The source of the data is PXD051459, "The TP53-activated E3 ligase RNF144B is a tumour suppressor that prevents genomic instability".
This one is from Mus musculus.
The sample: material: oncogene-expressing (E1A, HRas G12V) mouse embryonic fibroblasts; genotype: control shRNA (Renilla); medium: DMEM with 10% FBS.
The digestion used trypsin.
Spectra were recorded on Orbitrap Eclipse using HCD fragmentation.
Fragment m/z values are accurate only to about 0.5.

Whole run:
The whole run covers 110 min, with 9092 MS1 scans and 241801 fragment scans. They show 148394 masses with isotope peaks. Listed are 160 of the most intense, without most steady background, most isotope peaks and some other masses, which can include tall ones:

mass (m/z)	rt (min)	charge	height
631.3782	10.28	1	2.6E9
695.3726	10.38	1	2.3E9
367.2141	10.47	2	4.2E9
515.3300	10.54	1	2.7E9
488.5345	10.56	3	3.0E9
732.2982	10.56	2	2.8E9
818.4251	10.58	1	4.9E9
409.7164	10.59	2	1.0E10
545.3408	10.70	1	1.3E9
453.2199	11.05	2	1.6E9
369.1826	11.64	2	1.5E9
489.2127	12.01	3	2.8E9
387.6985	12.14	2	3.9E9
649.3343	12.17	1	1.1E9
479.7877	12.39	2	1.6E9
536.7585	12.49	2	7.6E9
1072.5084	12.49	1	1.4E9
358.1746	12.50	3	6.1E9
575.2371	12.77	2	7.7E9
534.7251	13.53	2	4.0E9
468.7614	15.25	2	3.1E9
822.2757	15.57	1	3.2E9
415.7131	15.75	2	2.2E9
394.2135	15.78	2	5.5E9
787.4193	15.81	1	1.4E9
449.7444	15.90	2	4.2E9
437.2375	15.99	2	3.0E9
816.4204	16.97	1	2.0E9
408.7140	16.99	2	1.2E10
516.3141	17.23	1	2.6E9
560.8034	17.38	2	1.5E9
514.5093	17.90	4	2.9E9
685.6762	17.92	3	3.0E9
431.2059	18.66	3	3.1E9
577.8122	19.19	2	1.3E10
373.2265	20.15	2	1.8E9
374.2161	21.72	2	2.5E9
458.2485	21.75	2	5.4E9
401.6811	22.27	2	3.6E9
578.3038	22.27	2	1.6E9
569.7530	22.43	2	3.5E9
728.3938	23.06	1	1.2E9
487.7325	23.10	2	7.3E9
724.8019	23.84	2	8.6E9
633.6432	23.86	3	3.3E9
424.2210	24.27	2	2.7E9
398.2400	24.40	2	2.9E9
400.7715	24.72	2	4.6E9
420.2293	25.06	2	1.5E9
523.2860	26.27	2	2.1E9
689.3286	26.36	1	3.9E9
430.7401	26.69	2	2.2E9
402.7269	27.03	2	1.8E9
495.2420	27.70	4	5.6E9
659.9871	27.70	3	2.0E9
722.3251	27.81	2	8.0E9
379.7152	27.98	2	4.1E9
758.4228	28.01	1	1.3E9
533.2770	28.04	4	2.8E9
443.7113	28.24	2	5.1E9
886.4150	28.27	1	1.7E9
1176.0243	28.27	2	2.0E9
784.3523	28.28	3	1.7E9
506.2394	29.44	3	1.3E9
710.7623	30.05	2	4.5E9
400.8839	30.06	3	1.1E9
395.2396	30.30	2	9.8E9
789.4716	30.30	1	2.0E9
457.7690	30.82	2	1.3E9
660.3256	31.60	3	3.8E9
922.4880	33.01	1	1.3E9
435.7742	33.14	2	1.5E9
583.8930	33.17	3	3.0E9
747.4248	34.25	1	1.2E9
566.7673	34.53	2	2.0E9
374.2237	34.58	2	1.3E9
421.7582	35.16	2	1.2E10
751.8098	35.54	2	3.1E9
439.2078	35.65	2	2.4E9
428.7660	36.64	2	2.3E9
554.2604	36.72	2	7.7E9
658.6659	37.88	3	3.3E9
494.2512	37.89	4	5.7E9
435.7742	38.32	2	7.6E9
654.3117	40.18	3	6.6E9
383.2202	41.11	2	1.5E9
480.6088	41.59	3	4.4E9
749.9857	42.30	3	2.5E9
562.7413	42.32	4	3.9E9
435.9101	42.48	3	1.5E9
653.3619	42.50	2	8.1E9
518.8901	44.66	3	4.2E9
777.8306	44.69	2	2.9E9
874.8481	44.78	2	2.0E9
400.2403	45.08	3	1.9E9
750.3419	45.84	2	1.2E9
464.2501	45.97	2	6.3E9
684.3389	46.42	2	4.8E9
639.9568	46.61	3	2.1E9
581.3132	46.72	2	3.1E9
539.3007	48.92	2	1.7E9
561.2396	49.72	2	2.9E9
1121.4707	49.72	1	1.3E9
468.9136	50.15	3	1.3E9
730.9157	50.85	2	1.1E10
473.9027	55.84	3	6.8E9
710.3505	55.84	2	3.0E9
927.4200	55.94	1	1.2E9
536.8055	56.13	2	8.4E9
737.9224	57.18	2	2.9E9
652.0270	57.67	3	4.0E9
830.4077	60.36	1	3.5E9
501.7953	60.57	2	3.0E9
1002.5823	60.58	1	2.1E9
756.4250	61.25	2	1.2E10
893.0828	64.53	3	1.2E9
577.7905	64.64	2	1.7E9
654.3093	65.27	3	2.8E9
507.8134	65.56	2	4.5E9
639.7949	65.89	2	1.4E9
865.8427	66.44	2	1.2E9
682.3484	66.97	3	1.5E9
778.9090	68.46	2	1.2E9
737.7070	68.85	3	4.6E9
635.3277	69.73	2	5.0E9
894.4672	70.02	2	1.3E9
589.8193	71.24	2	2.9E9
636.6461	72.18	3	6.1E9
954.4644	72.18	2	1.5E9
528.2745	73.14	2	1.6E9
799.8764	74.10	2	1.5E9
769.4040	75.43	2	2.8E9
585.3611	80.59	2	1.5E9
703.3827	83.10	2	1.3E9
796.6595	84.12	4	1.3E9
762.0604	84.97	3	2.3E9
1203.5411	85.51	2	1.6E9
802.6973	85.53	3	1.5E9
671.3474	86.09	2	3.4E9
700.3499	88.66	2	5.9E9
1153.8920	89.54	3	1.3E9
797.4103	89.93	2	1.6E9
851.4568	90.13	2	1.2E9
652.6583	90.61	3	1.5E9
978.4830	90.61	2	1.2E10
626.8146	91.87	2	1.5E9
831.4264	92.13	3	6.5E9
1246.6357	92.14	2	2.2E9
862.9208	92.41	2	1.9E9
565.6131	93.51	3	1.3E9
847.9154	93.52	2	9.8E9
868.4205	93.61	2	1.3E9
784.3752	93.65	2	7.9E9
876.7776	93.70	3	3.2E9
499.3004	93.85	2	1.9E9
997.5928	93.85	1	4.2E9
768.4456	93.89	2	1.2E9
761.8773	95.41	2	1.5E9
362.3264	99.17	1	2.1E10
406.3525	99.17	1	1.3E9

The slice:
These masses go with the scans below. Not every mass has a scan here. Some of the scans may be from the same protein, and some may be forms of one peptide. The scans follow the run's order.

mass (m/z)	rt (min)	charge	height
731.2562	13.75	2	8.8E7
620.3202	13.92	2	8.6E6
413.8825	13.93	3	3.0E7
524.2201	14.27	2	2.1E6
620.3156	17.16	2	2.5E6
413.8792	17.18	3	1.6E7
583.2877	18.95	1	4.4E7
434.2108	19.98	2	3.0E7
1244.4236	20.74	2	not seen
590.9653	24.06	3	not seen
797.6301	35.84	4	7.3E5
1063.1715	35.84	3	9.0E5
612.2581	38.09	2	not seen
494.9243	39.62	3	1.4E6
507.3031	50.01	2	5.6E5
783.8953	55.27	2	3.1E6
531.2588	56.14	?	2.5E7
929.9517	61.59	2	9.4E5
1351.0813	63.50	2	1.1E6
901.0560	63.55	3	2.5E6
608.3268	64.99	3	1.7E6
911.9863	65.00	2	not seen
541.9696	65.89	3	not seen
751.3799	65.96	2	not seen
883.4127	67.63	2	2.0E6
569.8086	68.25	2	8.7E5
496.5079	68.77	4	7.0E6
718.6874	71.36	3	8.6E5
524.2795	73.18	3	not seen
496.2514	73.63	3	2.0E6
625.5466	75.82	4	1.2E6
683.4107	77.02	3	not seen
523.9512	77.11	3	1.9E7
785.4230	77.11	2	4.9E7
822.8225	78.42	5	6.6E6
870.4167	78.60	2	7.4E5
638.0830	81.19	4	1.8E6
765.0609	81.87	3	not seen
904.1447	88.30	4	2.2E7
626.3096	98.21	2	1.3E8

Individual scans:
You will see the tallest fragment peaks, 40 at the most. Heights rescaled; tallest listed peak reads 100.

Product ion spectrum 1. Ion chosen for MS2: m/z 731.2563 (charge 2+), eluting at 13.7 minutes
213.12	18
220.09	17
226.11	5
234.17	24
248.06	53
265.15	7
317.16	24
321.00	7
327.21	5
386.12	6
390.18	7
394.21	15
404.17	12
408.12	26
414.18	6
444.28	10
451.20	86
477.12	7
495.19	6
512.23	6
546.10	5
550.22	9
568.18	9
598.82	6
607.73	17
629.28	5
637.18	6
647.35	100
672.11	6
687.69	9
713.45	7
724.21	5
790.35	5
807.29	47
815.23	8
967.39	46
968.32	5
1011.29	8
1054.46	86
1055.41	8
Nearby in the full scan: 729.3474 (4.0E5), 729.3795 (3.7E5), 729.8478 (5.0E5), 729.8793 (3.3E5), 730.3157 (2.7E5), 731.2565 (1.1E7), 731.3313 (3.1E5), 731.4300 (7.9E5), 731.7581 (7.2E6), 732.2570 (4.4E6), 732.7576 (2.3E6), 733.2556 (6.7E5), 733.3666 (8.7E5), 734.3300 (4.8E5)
Assigned peaks: y2 (234.17); y3 (394.21); y4 (451.20); y5 (550.22); y6 (647.35); y7 (807.29); y7(2+) (404.17); y8 (967.39); y9 (1054.46); y10(2+) (607.73); y11(2+) (687.69); b2 (248.06); b3 (408.12); b4 (495.19); b6 (815.23); b8 (1011.29); y6-18 (629.28); y7-17 (790.35); y10-18(2+) (598.82); b3-18 (390.18); b4-18 (477.12); b5-18 (637.18); a2 (220.09); y8 isotope (968.32); y9 isotope (1055.41)
Proposed sequence: SC(cam)C(cam)SC(cam)C(cam)PVGC(cam)SK (confident, 99%)

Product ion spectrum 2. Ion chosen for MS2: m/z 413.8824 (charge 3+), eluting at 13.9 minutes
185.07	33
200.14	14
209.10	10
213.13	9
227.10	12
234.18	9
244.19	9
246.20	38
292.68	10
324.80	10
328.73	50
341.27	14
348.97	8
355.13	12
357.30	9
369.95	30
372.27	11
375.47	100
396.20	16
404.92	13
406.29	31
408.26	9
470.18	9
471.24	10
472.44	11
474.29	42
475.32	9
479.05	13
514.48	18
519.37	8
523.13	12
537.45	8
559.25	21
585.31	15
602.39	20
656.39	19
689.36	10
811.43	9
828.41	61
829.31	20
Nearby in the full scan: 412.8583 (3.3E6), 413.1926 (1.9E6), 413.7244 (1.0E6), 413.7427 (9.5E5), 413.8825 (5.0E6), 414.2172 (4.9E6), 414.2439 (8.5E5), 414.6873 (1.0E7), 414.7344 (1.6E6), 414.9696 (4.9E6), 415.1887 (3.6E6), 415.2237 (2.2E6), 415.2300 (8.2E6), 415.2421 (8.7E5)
Assigned peaks: y2 (246.20); y4 (474.29); y5 (602.39); y7 (828.41); y8(2+) (479.05); y9(2+) (514.48); b2 (213.13); y5-17 (585.31); y7-17 (811.43); a2 (185.07); y6-18(2+) or y3-18 (357.30); parent-18(3+) (408.26); y4 isotope (475.32); y7 isotope (829.31)
Proposed sequence: DPAKPEQVEAR (confident, 99%)

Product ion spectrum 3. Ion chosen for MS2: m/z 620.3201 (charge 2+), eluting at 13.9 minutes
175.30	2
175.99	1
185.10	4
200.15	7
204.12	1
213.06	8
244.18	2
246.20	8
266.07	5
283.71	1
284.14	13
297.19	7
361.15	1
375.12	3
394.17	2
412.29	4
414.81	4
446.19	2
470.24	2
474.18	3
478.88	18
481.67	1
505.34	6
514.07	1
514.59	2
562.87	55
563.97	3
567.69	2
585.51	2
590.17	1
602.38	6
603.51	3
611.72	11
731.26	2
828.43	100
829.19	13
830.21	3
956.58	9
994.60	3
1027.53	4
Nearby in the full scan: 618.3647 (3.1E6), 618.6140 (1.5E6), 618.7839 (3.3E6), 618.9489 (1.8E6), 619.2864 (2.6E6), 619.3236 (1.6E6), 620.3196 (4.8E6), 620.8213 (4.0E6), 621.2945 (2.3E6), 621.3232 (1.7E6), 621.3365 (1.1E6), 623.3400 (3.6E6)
The same neutral mass as scan 2, in a different charge state and at about the same time. Recurring here: scan 2's b2, y2, y4, y5, y7 and y8(2+).
Assigned peaks: y2 (246.20); y3 (375.12); y4 (474.18); y5 (602.38); y7 (828.43); y7(2+) (414.81); y8 (956.58); y8(2+) (478.88); y9 (1027.53); y10(2+) (562.87); b2 (213.06); b3 (284.14); b4 (412.29); b9 (994.60); y9-18(2+) (505.34); b3-18 (266.07); a2 (185.10)
Proposed sequence: DPAKPEQVEAR (confident, 99%)

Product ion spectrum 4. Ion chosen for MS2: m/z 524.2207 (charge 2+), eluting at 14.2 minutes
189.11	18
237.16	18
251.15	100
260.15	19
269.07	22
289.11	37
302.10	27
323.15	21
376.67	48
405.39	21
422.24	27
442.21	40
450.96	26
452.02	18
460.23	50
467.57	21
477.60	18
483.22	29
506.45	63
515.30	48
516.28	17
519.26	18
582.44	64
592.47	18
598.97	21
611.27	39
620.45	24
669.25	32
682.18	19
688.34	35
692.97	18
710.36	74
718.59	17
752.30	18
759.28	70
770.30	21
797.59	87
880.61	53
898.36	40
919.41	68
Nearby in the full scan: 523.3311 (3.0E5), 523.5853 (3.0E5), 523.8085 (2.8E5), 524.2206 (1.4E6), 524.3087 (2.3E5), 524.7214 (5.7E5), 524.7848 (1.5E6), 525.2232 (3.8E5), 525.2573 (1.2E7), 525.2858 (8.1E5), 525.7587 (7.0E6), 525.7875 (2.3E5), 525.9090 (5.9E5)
Assigned peaks: y2 (251.15); y6 (688.34); y7 (759.28); y8 (919.41); y8(2+) (460.23); b3 (289.11); b6 (611.27); b7 (710.36); b9 (898.36); parent-18(2+) (515.30)
Proposed sequence: GAC(cam)ANHVSTM (confident, 99%)

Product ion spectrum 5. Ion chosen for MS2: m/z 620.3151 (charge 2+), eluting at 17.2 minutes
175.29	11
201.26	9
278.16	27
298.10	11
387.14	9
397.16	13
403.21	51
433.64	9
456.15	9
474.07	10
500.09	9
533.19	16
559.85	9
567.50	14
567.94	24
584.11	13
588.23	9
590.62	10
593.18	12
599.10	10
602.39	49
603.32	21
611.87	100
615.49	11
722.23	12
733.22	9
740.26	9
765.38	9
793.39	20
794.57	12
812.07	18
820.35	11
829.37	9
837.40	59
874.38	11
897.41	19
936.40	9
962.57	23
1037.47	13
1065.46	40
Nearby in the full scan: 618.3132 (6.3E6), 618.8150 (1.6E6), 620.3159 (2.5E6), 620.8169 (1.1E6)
Assigned peaks: y3 (403.21); y7 (897.41); b3 (456.15); b4 (593.18); b5 (722.23); b6 (837.40); b7 (936.40); b8 (1065.46); b6-17 (820.35); a8 (1037.47); b8(2+) or y8-18(2+) (533.19)
Proposed sequence: RWIHEDVER (confident, 99%)

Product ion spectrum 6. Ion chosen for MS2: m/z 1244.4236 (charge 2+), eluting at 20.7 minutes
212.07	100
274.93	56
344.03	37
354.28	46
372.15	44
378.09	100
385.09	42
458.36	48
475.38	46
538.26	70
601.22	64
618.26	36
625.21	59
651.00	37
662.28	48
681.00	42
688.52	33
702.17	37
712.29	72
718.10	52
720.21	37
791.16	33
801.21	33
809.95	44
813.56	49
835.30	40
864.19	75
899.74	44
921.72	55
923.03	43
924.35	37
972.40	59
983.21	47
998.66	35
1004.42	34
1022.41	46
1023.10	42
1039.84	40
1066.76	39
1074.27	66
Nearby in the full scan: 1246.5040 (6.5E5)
Assigned peaks: y3 (378.09); y4 (538.26); y5 (625.21); y6 (712.29); y7 (813.56); y9 (1074.27); b3 (344.03); b4 (458.36); b5 (618.26); b5-17 (601.22)
Proposed sequence: MDPNC(cam)SC(cam)STGGSC(cam)TC(cam)TSSC(cam)AC(cam)K (fairly confident, 90%)

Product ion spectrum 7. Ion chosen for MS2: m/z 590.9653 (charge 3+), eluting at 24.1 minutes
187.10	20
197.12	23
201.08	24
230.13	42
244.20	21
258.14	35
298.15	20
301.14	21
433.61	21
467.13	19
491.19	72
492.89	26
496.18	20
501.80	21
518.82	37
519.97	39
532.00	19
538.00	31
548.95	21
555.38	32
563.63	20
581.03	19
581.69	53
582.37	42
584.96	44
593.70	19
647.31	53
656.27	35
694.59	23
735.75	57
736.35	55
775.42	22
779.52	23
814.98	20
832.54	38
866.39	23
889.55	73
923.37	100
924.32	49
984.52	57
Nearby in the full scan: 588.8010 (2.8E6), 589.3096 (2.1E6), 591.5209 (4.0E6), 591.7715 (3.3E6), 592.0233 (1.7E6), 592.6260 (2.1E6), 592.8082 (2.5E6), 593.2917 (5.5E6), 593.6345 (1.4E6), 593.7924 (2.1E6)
Assigned peaks: y4 (496.18); y10(2+) (538.00); y14(2+) (735.75); y14(3+) (491.19); y15(2+) (779.52); y15(3+) (519.97); y16(2+) (814.98); b4 (301.14); y2-18 (244.20); parent-18(3+) (584.96)
Proposed sequence: AAASPLGESGPSIHPHDK (fairly confident, 90%)

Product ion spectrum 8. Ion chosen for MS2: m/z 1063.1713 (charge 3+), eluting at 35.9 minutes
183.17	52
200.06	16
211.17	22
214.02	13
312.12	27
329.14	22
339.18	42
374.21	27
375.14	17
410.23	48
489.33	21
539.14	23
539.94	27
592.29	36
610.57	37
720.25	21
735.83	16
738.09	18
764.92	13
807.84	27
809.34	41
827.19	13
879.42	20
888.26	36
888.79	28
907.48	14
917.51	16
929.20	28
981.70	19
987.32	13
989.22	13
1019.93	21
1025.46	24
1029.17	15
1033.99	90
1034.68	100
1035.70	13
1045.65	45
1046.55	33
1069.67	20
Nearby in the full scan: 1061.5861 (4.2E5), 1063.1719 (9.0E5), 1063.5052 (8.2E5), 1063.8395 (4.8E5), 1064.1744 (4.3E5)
Assigned peaks: y3 (374.21); y4 (489.33); y9 (888.26); y10 (989.22); y14(2+) (735.83); y16(2+) (807.84); y18(2+) (929.20); y20(2+) (1033.99); y21(2+) (1069.67); b2 (211.17); b3 (339.18); b4 (410.23); b8 (809.34); b6-18 (592.29); b7-18 (720.25); b9-17 (879.42); a2 (183.17); b5 or y16(3+) (539.14)
Proposed sequence: PIQAEAQASPGAPINQSGHQDTTGPGSTDAQR (confident, 99%)

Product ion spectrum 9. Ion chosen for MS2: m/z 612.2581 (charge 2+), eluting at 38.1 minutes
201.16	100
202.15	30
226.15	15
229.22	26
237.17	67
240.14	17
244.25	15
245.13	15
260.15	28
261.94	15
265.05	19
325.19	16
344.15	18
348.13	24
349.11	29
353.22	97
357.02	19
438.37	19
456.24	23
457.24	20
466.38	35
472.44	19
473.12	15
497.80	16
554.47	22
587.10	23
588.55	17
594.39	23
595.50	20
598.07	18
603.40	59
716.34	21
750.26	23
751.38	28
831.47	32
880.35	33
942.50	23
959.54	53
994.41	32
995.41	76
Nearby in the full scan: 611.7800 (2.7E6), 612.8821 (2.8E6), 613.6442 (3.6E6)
Assigned peaks: y2 (261.94); y4 (456.24); y5 (587.10); y6 (750.26); y8 (994.41); y8(2+) (497.80); y9(2+) (554.47); b2 (229.22); b3 (344.15); b4 (473.12); a2 (201.16)
Proposed sequence: DLDEYMHGDK with an M+1 precursor (confident, 99%)

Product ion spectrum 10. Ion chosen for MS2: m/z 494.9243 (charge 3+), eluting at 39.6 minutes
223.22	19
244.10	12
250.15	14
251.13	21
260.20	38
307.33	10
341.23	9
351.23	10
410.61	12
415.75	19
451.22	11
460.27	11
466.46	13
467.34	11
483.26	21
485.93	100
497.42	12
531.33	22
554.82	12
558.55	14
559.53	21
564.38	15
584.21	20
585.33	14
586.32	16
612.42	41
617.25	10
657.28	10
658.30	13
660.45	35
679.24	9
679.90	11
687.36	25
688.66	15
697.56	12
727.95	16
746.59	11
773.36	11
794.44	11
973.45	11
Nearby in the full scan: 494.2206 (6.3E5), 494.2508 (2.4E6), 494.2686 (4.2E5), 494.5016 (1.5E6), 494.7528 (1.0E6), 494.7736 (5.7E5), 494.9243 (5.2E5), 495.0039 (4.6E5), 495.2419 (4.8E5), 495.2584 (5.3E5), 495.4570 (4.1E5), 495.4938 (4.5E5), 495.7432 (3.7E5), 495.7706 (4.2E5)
Assigned peaks: y2 (260.20); y7(2+) (460.27); y7(3+) (307.33); y10(2+) (617.25); b2 (251.13); b4 (451.22); b5 (564.38); b6(2+) (351.23); b7(2+) (415.75); b8(2+) (497.42); b9(2+) (554.82); b10(2+) (612.42); a2 (223.22)
Proposed sequence: HISLLHEYN(deam)DIK (fairly confident, 95%)

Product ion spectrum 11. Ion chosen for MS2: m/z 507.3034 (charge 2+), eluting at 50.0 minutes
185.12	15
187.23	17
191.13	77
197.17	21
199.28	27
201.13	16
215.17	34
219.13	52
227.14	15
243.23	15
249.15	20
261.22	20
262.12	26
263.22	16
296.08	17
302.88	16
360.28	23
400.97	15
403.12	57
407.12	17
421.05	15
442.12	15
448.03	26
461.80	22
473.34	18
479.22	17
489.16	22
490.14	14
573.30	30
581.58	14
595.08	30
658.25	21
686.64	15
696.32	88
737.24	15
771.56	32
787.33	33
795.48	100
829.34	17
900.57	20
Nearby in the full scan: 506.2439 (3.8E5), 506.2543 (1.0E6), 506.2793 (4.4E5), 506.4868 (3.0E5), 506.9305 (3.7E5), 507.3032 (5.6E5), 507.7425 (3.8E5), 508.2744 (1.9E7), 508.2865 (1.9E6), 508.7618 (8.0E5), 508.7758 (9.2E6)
Assigned peaks: y2 (261.22); y3 (360.28); y4 (473.34); y7 (771.56); b2 (243.23); a2 (215.17)
Proposed sequence: EILNAIVNK (fairly confident, 90%)

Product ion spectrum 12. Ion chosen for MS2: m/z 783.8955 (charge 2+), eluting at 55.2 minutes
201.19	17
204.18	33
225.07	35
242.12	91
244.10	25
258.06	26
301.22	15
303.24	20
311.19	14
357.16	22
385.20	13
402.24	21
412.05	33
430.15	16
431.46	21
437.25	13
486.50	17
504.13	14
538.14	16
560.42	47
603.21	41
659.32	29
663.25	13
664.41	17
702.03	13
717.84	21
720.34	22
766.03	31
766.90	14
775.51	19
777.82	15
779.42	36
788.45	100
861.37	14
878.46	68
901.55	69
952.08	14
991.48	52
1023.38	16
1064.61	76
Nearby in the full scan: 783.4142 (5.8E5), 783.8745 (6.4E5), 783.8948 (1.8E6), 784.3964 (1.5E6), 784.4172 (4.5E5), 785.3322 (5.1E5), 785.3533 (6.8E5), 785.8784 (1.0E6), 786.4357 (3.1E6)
Assigned peaks: y2 (204.18); y3 (303.24); y4 (431.46); y5 (560.42); y6 (659.32); y7 (788.45); y8 (901.55); y9 (1064.61); b2 (242.12); b3 (402.24); b6 (779.42); b2-17 (225.07); b3-17 (385.20)
Proposed sequence: LQC(cam)TYIEVEQVGK (confident, 99%)

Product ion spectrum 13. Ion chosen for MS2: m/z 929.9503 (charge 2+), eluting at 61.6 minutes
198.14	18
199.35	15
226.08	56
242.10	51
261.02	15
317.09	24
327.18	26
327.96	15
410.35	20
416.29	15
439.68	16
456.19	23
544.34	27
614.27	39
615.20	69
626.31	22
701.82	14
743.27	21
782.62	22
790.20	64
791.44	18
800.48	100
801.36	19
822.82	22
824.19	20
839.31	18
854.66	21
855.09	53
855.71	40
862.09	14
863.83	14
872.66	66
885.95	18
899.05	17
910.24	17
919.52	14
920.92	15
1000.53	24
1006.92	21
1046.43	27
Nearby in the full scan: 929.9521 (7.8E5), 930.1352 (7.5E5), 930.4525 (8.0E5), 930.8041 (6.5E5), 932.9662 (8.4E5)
Assigned peaks: y3 (416.29); y4 (544.34); y6 (743.27); y7 (872.66); y8 (1000.53); b3 (242.10); y13-18(2+) (800.48); a4 (327.18); b6 or y5 (615.20); parent-18(2+) (920.92)
Proposed sequence: ALGLMEDEQEQAQQLR (fairly confident, 90%)

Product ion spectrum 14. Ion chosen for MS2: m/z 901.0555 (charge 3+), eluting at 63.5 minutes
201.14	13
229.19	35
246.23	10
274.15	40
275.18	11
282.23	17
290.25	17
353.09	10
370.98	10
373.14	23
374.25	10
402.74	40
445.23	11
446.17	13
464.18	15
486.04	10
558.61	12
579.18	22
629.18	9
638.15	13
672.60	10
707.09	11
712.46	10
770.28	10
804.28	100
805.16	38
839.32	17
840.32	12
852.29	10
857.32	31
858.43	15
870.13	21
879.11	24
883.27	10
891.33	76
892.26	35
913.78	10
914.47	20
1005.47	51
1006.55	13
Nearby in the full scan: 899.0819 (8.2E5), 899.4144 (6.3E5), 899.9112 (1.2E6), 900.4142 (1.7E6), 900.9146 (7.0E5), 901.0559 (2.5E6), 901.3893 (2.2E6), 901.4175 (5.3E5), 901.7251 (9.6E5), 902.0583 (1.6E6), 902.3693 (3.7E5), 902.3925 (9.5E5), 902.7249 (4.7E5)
Assigned peaks: y2 (290.25); y4 (579.18); y5 (707.09); y6 (804.28); y6(2+) (402.74); y7 (891.33); y7(2+) (446.17); y8 (1005.47); b2 (229.19); b8 (857.32); b9 (914.47); b8-18 (839.32); a2 (201.14); a4 (445.23); y6 isotope (805.16); b8-18 isotope (840.32); b8 isotope (858.43); y7 isotope (892.26); y8 isotope (1006.55)
Proposed sequence: VEEDGPTEGPTDILDQNSPQC(cam)EDR (fairly confident, 90%)

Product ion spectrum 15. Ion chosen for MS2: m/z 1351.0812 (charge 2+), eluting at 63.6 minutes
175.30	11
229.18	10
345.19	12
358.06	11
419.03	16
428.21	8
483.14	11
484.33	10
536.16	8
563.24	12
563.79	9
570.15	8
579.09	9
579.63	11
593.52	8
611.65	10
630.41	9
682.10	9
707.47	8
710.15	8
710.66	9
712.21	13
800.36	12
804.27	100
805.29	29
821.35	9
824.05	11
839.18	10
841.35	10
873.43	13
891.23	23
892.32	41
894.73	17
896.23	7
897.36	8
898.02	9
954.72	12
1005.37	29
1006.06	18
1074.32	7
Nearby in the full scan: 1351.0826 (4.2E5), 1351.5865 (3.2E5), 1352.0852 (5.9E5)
Same neutral mass as scan 14, at another charge and at about the same time. Recurring here: that scan's b2, y4, y5, y6, y7 and y8.
Assigned peaks: y1 (175.30); y3 (419.03); y4 (579.09); y5 (707.47); y6 (804.27); y7 (891.23); y8 (1005.37); b2 (229.18); b3 (358.06); b7-18 (710.15); b8-18 (839.18); b9-18 (896.23); b9-17 (897.36); y6 isotope (805.29)
Proposed sequence: VEEDGPTEGPTDILDQNSPQC(cam)EDR (fairly confident, 90%)

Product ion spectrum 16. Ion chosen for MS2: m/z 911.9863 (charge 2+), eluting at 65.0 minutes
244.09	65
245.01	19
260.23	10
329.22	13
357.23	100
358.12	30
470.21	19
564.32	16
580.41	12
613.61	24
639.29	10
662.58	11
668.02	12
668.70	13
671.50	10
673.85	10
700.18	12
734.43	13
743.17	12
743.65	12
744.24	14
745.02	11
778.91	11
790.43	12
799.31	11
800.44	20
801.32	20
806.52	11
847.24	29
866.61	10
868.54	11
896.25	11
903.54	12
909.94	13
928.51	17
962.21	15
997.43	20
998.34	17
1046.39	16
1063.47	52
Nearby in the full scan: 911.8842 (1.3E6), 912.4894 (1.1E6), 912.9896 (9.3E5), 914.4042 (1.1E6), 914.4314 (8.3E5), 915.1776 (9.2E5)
Assigned peaks: y7 (800.44); y8 (928.51); y11(2+) (613.61); y14(2+) (790.43); b2 (244.09); b3 (357.23); b4 (470.21); b5-18 (580.41); b10-17 (1063.47); a3 (329.22); b3 isotope (358.12)
Proposed sequence: NEILQPSLQGPQTELR (confident, 99%)

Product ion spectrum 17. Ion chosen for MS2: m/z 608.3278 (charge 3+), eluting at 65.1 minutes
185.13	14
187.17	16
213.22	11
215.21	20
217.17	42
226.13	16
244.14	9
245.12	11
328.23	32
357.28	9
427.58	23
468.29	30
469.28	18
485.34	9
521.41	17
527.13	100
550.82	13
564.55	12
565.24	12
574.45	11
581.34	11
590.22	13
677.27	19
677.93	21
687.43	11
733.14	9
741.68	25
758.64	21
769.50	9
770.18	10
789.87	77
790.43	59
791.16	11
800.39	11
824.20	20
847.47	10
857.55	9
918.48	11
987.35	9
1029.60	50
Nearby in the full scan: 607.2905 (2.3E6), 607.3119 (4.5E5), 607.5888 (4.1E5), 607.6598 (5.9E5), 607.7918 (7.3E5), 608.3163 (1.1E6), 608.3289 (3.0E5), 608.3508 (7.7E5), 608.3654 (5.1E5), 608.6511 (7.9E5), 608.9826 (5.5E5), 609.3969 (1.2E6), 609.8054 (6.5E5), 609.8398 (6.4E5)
Same neutral mass as scan 16, at another charge and at about the same time. The peaks in common include that scan's b2, b3, y7 and y14(2+).
Assigned peaks: y7 (800.39); y9(2+) (521.41); y10(2+) (565.24); y14(2+) (790.43); b2 (244.14); b3 (357.28); b2-18 (226.13); b5-17 (581.34); y12(2+) or b6-18 (677.27)
Proposed sequence: NEILQPSLQGPQTELR (fairly confident, 90%)

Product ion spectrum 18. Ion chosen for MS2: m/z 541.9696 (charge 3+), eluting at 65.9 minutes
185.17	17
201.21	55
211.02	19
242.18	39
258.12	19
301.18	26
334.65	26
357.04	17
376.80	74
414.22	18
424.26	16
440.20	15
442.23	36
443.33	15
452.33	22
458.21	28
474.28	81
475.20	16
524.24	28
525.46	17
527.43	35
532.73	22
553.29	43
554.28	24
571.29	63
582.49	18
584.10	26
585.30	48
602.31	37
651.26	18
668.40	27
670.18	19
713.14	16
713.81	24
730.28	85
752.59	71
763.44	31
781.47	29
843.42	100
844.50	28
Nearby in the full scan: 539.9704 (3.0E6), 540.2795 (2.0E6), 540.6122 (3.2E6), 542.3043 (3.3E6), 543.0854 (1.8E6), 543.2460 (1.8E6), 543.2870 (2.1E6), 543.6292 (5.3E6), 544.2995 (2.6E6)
Assigned peaks: y4 (474.28); y5 (602.31); y6 (730.28); y7 (843.42); y9(2+) (527.43); y10(2+) (584.10); b2 (242.18); b4 (458.21); b5 (571.29); b6 (668.40); b7 (781.47); y2-18 (258.12); y5-17 (585.30); b4-18 (440.20); b5-18 (553.29); b6-17 (651.26); b7-18 (763.44); y4 isotope (475.20); y7 isotope (844.50)
Proposed sequence: LQESLPILQQPTEK (confident, 99%)

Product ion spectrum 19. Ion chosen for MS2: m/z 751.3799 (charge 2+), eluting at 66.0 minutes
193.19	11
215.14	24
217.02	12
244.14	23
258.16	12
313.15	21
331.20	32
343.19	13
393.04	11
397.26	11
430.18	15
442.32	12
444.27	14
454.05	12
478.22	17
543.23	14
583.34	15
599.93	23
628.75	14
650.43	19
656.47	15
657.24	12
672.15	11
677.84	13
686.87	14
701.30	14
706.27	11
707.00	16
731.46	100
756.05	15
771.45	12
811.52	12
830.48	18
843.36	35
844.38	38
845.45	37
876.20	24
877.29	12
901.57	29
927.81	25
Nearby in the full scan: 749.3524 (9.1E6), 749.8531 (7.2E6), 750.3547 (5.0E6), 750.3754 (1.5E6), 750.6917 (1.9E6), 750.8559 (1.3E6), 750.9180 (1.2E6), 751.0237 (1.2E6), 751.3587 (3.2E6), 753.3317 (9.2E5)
Assigned peaks: y3 (331.20); y4 (478.22); y7 (731.46); y8 (830.48); y9 (901.57); y14(2+) (686.87); b7 (672.15); b8 (771.45); y3-18 (313.15); b4-18 (397.26); b6-18 (583.34); a2 (215.14); a5 (444.27)
Proposed sequence: ELN(deam)GGEAVPGVFPSK (leaning, 75%); alternatively none of these (doubtful, 25%)

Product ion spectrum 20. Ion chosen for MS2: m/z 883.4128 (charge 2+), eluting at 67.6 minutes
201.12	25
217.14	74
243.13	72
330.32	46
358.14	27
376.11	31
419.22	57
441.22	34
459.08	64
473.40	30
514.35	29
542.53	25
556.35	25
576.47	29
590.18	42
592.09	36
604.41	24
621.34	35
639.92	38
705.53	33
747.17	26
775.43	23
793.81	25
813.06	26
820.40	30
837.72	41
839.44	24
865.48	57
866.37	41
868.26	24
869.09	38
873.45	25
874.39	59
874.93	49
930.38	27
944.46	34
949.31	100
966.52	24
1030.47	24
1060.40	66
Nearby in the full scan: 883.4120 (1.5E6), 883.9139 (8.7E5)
Assigned peaks: y3 (376.11); y5 (592.09); y6 (705.53); y7 (820.40); y8 (949.31); y13(2+) (775.43); b2 (217.14); b3 (330.32); b4 (459.08); b5 (590.18); y3-18 (358.14); b4-18 (441.22); parent-18(2+) (874.39)
Proposed sequence: SELEMVQEDLSETQK (confident, 99%)

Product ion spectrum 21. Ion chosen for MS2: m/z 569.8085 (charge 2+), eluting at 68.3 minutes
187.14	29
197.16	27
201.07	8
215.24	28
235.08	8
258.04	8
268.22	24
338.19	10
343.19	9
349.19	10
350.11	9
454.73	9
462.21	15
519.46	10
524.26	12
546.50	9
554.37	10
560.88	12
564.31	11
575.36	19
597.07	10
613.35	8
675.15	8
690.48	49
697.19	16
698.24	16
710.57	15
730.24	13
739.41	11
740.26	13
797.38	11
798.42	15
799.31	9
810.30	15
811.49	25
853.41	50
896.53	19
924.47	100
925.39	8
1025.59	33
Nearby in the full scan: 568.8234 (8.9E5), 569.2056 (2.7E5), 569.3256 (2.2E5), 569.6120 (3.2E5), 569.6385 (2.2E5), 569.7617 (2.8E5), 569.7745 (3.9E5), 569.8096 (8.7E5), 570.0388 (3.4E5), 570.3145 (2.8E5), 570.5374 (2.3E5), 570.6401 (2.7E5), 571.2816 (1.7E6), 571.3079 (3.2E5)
Assigned peaks: y3 (349.19); y4 (462.21); y5 (575.36); y6 (690.48); y7 (853.41); y8 (924.47); y9 (1025.59); b2 (215.24); b5 (564.31); b2-18 (197.16); b3-18 (268.22); a2 (187.14); a3 (258.04); parent-18(2+) (560.88); y8 isotope (925.39)
Proposed sequence: LTAYDLISSR (confident, 99%)

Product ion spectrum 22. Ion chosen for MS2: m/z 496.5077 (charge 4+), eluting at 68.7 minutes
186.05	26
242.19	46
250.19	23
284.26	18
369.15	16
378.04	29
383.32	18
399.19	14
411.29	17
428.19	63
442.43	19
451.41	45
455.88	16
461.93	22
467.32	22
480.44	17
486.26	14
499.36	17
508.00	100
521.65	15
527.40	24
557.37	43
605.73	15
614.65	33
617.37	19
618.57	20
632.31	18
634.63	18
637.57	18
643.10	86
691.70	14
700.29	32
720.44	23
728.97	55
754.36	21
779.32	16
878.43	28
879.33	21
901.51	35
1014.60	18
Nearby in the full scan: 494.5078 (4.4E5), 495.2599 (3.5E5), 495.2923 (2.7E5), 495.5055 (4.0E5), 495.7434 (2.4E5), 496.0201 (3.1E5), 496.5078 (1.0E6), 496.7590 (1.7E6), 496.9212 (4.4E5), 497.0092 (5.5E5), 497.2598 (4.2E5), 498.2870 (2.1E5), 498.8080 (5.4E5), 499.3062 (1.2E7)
Assigned peaks: y2 (284.26); y3 (383.32); y5 (617.37); y6 (754.36); y7 (901.51); y7(2+) (451.41); y8 (1014.60); y8(2+) (508.00); y9(2+) (557.37); y10(2+) (614.65); y11(2+) (643.10); y12(2+) (700.29); y13(2+) (728.97); b2 (242.19); b4 (428.19); b5 (527.40); b4-17 (411.29)
Proposed sequence: IQEGVGN(deam)GNVLFHSFVHK (leaning, 75%); alternatively IQEGVGNGN(deam)VLFHSFVHK (doubtful, 25%)

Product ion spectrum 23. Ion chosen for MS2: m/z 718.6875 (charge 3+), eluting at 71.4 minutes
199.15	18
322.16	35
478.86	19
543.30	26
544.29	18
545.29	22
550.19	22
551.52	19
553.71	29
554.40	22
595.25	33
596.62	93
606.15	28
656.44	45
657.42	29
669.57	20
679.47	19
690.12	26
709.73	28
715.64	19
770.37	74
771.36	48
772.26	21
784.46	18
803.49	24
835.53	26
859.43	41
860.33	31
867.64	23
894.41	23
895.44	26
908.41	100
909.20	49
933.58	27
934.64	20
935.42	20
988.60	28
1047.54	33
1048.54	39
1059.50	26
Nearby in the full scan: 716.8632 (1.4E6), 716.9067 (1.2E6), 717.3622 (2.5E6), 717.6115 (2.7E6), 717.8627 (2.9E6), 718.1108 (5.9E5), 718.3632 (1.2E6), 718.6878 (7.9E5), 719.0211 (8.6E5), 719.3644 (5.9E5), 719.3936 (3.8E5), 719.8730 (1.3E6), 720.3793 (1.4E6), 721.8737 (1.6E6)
Assigned peaks: y2 (322.16); y4 (550.19); y5 (679.47); y7 (894.41); y9(2+) (553.71); b4 (543.30); b5 (656.44); b6 (770.37); b7 (933.58); b8 (1047.54); b6 isotope (771.36); b7 isotope (934.64)
Proposed sequence: RC(cam)LLINYNPDSQELDFR with an M+1 precursor (fairly confident, 95%)

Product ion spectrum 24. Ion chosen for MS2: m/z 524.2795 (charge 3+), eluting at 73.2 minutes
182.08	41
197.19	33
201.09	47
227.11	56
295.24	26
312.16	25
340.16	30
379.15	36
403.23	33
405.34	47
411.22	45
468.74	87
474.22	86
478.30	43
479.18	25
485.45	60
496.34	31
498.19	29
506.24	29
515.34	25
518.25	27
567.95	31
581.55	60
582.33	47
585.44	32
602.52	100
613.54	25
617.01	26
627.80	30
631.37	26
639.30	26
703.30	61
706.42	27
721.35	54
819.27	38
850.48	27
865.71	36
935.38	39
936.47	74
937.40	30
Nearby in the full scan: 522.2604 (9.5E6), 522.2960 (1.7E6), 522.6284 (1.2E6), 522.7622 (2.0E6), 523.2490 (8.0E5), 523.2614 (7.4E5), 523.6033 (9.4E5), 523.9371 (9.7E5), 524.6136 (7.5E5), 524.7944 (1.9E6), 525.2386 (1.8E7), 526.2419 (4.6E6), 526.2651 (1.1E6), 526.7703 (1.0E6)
Assigned peaks: y3 (403.23); y4 (474.22); y5 (602.52); y6 (703.30); y7 (850.48); y11(2+) (639.30); b2 (197.19); b5 (478.30); b7 (721.35); b9(2+) (485.45); parent-18(3+) (518.25)
Proposed sequence: VPPAIN(deam)QFTQALDR (leaning, 80%); alternatively VPPAINQ(deam)FTQALDR (doubtful, 15%)

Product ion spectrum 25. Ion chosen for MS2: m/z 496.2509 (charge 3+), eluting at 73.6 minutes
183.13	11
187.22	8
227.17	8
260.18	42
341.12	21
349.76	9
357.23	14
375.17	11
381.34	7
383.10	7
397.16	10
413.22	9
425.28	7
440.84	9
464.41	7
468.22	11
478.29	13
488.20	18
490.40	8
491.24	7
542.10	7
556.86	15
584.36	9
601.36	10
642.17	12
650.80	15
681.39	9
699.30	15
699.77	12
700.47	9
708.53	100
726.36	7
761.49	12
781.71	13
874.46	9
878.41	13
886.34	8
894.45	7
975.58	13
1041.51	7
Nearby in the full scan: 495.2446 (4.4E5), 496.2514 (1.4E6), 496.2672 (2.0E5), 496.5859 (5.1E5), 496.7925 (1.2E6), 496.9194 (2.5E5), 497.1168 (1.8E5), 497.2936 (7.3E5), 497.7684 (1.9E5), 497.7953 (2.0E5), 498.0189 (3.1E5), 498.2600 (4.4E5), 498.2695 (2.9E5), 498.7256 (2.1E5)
Assigned peaks: y2 (260.18); y3 (375.17); y5 (601.36); y6 (761.49); y6(2+) (381.34); y7 (874.46); y8 (975.58); y11(2+) (650.80); y12(2+) (708.53); b7 (726.36); b8 (886.34); y3-18 (357.23); y5-17 (584.36); y12-18(2+) (699.30); b3-17 (227.17); y4 or y8(2+) (488.20); b10(2+) or y9(2+) (556.86); parent-18(3+) (490.40)
Proposed sequence: AN(deam)GMHTLC(cam)LLDIK (confident, 98%)

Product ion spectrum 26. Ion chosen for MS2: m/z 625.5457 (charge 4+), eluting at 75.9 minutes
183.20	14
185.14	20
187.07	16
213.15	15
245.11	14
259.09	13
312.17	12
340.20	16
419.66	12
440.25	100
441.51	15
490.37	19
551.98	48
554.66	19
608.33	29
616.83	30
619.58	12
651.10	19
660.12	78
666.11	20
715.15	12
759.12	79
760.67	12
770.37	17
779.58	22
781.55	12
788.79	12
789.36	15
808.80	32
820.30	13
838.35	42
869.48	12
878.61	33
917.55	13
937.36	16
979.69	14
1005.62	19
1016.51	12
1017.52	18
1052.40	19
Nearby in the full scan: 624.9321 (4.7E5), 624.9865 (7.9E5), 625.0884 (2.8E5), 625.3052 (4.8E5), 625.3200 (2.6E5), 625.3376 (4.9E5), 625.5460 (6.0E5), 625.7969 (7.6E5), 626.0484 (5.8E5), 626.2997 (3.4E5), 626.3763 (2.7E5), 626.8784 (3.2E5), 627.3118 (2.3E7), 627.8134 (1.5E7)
Assigned peaks: y7 (781.55); y8 (878.61); y9 (979.69); y9(2+) (490.37); y12(2+) (660.12); b7 (838.35); b7(2+) (419.66); b8 (937.36); b9 (1052.40); b13(2+) (760.67); b5-18 (608.33); b7-18 (820.30); y12(3+) or y8(2+) (440.25)
Proposed sequence: EHEDDPDVDEPLETPLSHVLGR (fairly confident, 90%)

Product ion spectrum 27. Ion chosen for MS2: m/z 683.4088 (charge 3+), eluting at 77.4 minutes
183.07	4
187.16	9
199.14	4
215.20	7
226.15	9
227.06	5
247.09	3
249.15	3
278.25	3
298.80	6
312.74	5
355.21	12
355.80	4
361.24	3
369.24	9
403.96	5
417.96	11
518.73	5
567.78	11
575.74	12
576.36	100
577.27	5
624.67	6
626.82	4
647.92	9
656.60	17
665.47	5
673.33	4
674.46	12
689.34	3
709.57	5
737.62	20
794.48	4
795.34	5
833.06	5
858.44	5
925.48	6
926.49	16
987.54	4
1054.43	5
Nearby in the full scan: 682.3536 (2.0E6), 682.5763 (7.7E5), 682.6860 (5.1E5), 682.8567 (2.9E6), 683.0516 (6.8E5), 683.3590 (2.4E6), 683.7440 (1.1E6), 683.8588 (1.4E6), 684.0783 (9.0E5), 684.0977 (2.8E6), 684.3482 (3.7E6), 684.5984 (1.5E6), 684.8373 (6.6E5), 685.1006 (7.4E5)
Assigned peaks: y8 (858.44); y9 (987.54); y12(2+) (656.60); b5(2+) (312.74); b6 (737.62); b6(2+) (369.24); b7(2+) (417.96); y2-17 (187.16)
Proposed sequence: RKPEIIPLNEDVLLTLGK (fairly confident, 90%)

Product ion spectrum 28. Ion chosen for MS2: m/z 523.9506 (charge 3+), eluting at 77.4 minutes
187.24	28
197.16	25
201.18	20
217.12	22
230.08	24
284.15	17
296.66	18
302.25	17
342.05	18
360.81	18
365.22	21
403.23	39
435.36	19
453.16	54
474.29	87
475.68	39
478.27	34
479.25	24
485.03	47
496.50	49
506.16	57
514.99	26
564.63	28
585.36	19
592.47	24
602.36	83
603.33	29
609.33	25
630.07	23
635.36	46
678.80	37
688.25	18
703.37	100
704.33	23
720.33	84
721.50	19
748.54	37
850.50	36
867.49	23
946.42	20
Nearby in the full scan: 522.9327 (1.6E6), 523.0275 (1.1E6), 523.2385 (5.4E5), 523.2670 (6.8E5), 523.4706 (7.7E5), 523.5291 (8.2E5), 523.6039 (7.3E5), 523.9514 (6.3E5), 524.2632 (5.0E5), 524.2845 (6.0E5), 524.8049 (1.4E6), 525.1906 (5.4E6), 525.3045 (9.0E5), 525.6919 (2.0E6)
Assigned peaks: y3 (403.23); y4 (474.29); y5 (602.36); y6 (703.37); y7 (850.50); b2 (197.16); b4 (365.22); b5 (478.27); b6 (592.47); b6(2+) (296.66); b7 (720.33); b7(2+) (360.81); b8 (867.49); b9(2+) (485.03); y5-17 (585.36); y11-18(2+) (630.07); b9-18(2+) (475.68); y6 isotope (704.33); b7 isotope (721.50)
Proposed sequence: VPPAINQFTQALDR (confident, 99%)

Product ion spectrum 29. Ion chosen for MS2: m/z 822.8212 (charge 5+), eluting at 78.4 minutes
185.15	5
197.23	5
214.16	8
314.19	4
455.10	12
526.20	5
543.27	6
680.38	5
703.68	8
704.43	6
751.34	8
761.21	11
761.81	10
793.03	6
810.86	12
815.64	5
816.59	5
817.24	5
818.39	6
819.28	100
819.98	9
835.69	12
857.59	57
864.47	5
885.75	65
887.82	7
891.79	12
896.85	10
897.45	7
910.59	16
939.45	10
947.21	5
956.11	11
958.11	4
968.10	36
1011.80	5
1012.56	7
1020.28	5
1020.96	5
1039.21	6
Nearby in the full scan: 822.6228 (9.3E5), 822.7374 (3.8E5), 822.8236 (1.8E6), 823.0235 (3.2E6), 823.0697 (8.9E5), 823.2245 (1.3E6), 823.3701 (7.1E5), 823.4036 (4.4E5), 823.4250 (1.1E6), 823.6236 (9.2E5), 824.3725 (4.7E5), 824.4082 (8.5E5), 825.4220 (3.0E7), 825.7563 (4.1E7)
Assigned peaks: y4 (543.27); y5 (680.38); y6 (751.34); y7 (864.47); y23(3+) (910.59); y4-17 (526.20); b4-17 (455.10); a2 (214.16); b17(2+) or y15(2+) (896.85); parent-18(5+) (819.28)
Proposed sequence: QIDDVLSVASVRPAVLQVEC(cam)HPYLAQNELIAHC(cam)HAR with an M+1 precursor (tentative, 45%); alternatively QIDDVLSVASVRPAVLQVEC(cam)HPYLAQN(deam)ELIAHC(cam)HAR (doubtful, 10%); alternatively none of these (tentative, 45%)

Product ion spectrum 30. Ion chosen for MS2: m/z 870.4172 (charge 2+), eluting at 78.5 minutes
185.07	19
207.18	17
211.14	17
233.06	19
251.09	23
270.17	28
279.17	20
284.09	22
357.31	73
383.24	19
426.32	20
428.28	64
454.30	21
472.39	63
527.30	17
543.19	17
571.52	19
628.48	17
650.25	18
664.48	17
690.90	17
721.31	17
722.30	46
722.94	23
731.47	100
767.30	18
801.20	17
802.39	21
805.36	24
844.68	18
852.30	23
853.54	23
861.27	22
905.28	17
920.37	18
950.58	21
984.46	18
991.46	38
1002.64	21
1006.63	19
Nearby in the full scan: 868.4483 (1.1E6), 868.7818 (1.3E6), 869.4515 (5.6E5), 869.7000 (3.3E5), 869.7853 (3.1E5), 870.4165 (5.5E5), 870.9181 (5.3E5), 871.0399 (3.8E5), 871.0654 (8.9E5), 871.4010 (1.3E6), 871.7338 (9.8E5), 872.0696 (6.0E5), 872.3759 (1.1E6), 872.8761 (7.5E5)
Assigned peaks: y3 (357.31); y4 (428.28); y5 (527.30); y7 (805.36); y8 (991.46); y13(2+) (731.47); b2 (279.17); a2 (251.09); parent-18(2+) (861.27)
Proposed sequence: YDPATNSWDYVAPLK (confident, 99%)

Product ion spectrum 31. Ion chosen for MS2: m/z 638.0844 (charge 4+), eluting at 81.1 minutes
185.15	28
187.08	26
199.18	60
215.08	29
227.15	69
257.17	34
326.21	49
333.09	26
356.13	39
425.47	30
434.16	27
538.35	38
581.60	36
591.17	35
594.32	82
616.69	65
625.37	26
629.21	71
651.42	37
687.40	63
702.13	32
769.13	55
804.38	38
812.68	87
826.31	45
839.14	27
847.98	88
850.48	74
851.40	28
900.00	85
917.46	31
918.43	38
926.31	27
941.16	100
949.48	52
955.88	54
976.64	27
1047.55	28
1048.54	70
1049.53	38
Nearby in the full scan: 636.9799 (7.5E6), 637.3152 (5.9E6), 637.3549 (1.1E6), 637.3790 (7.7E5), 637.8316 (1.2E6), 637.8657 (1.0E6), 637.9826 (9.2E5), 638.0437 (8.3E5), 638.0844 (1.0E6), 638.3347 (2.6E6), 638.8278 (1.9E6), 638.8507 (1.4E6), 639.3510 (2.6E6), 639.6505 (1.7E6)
Assigned peaks: y2 (333.09); y15(2+) (769.13); y16(2+) (812.68); y17(2+) (847.98); y18(2+) (941.16); b3 (257.17); b4 (356.13); b9 (926.31); y17-18(2+) (839.14); b7-18 (651.42)
Proposed sequence: AGQVVTIWASGAGATHSPPTDLVWK (fairly confident, 90%)

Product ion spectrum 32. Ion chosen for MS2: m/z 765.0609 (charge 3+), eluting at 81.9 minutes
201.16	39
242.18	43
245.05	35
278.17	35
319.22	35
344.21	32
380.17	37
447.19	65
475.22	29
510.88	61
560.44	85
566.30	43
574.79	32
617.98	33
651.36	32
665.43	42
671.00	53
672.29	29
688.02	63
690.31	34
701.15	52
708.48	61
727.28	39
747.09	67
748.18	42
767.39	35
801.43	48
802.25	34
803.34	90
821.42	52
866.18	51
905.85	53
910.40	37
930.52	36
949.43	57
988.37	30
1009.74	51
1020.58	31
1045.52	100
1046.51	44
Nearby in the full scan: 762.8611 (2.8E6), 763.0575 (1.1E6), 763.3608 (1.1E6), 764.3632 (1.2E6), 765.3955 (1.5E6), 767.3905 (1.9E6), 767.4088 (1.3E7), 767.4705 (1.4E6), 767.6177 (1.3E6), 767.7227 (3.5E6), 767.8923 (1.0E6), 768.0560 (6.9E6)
Assigned peaks: y3 (319.22); y4 (447.19); y7 (801.43); y8 (930.52); y9 (1045.52); b3 (380.17); b6 (708.48); b7 (821.42); b8 (949.43); b8(2+) (475.22); b9 (1020.58); b9(2+) (510.88); b13(2+) (747.09); b14(2+) (803.34); b17(2+) (988.37); b6-18 (690.31); y9 isotope (1046.51)
Proposed sequence: EHLVQTLQAEVDELQIQDGK (confident, 99%)

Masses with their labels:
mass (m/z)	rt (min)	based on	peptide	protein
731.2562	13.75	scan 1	SC(cam)C(cam)SC(cam)C(cam)PVGC(cam)SK	Mt1
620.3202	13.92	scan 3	DPAKPEQVEAR	Plin3
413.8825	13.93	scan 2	DPAKPEQVEAR	Plin3
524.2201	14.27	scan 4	GAC(cam)ANHVSTM	Dbnl
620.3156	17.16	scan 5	RWIHEDVER	Calu
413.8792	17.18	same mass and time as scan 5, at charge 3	RWIHEDVER	Calu
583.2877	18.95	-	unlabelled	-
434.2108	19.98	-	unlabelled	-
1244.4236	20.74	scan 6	MDPNC(cam)SC(cam)STGGSC(cam)TC(cam)TSSC(cam)AC(cam)K	Mt1
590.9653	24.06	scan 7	AAASPLGESGPSIHPHDK	Ctdp1
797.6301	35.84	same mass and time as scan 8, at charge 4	PIQAEAQASPGAPINQSGHQDTTGPGSTDAQR	Lrrfip1
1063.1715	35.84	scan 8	PIQAEAQASPGAPINQSGHQDTTGPGSTDAQR	Lrrfip1
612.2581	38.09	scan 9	DLDEYMHGDK with an M+1 precursor	Phax
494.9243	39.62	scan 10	HISLLHEYN(deam)DIK	Swi5 (or a close relative)
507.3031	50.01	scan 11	EILNAIVNK	Pms1
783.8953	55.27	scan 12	LQC(cam)TYIEVEQVGK	Scrn2
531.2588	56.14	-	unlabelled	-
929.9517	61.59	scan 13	ALGLMEDEQEQAQQLR	Scrn2
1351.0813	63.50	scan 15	VEEDGPTEGPTDILDQNSPQC(cam)EDR	Lrrfip1
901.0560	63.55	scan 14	VEEDGPTEGPTDILDQNSPQC(cam)EDR	Lrrfip1
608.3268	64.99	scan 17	NEILQPSLQGPQTELR	Klhl22
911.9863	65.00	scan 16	NEILQPSLQGPQTELR	Klhl22
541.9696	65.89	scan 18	LQESLPILQQPTEK	Plin3
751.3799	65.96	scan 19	ELN(deam)GGEAVPGVFPSK (uncertain)	Ctdp1, if the peptide is right
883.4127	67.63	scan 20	SELEMVQEDLSETQK	Golga3
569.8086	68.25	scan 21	LTAYDLISSR	Pms1
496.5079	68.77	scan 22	IQEGVGN(deam)GNVLFHSFVHK (site uncertain)	Ppan
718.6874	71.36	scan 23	RC(cam)LLINYNPDSQELDFR with an M+1 precursor	Ppan
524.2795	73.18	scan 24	VPPAIN(deam)QFTQALDR (site uncertain)	Rpl7a
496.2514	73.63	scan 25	AN(deam)GMHTLC(cam)LLDIK	Dph5
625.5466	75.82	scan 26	EHEDDPDVDEPLETPLSHVLGR	Ubxn1
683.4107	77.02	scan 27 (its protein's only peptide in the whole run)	RKPEIIPLNEDVLLTLGK	Cenpk (rests on one peptide)
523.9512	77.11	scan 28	VPPAINQFTQALDR	Rpl7a
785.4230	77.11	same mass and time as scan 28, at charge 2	VPPAINQFTQALDR	Rpl7a
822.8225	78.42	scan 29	QIDDVLSVASVRPAVLQVEC(cam)HPYLAQNELIAHC(cam)HAR with an M+1 precursor (only a guess)	Akr1a1, if the peptide is right
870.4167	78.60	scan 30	YDPATNSWDYVAPLK	Klhl22
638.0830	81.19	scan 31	AGQVVTIWASGAGATHSPPTDLVWK	Lmna
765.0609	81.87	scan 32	EHLVQTLQAEVDELQIQDGK	Golga3
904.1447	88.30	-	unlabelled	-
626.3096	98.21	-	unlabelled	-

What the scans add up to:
- Scans 1 and 6: 2 peptides of Metallothionein-1 (Mt1, P02802). These scans cover residues 1-22 and 32-43 of its 61 residues.
- Scans 2, 3 and 18: 2 peptides of Perilipin-3 (Plin3, Q9DBG5). These scans cover residues 103-116 and 319-329 of its 437 residues.
- Scans 8, 14 and 15: 2 peptides of Leucine-rich repeat flightless-interacting protein 1 (Lrrfip1, Q3UZ39). These scans cover residues 493-524 and 632-655 of its 729 residues.
- Scans 11 and 21: 2 peptides of PMS1 homolog 1, mismatch repair system component (Pms1, Q8K119). These scans cover residues 547-556 and 837-845 of its 917 residues.
- Scans 12 and 13: 2 peptides of Secernin-2 (Scrn2, Q8VCA8). These scans cover residues 57-69 and 365-380 of its 425 residues.
- Scans 16, 17 and 30: 2 peptides of Kelch-like protein 22 (Klhl22, Q99JN2). These scans cover residues 279-294 and 419-433 of its 634 residues.
- Scans 20 and 32: 2 peptides of Golgin subfamily A member 3 (Golga3, P55937). These scans cover residues 1223-1242 and 1326-1340 of its 1487 residues.
- Scans 22 and 23: 2 peptides of Suppressor of SWI4 1 homolog (Ppan, Q91YU8). These scans cover residues 179-195 and 286-303 of its 470 residues.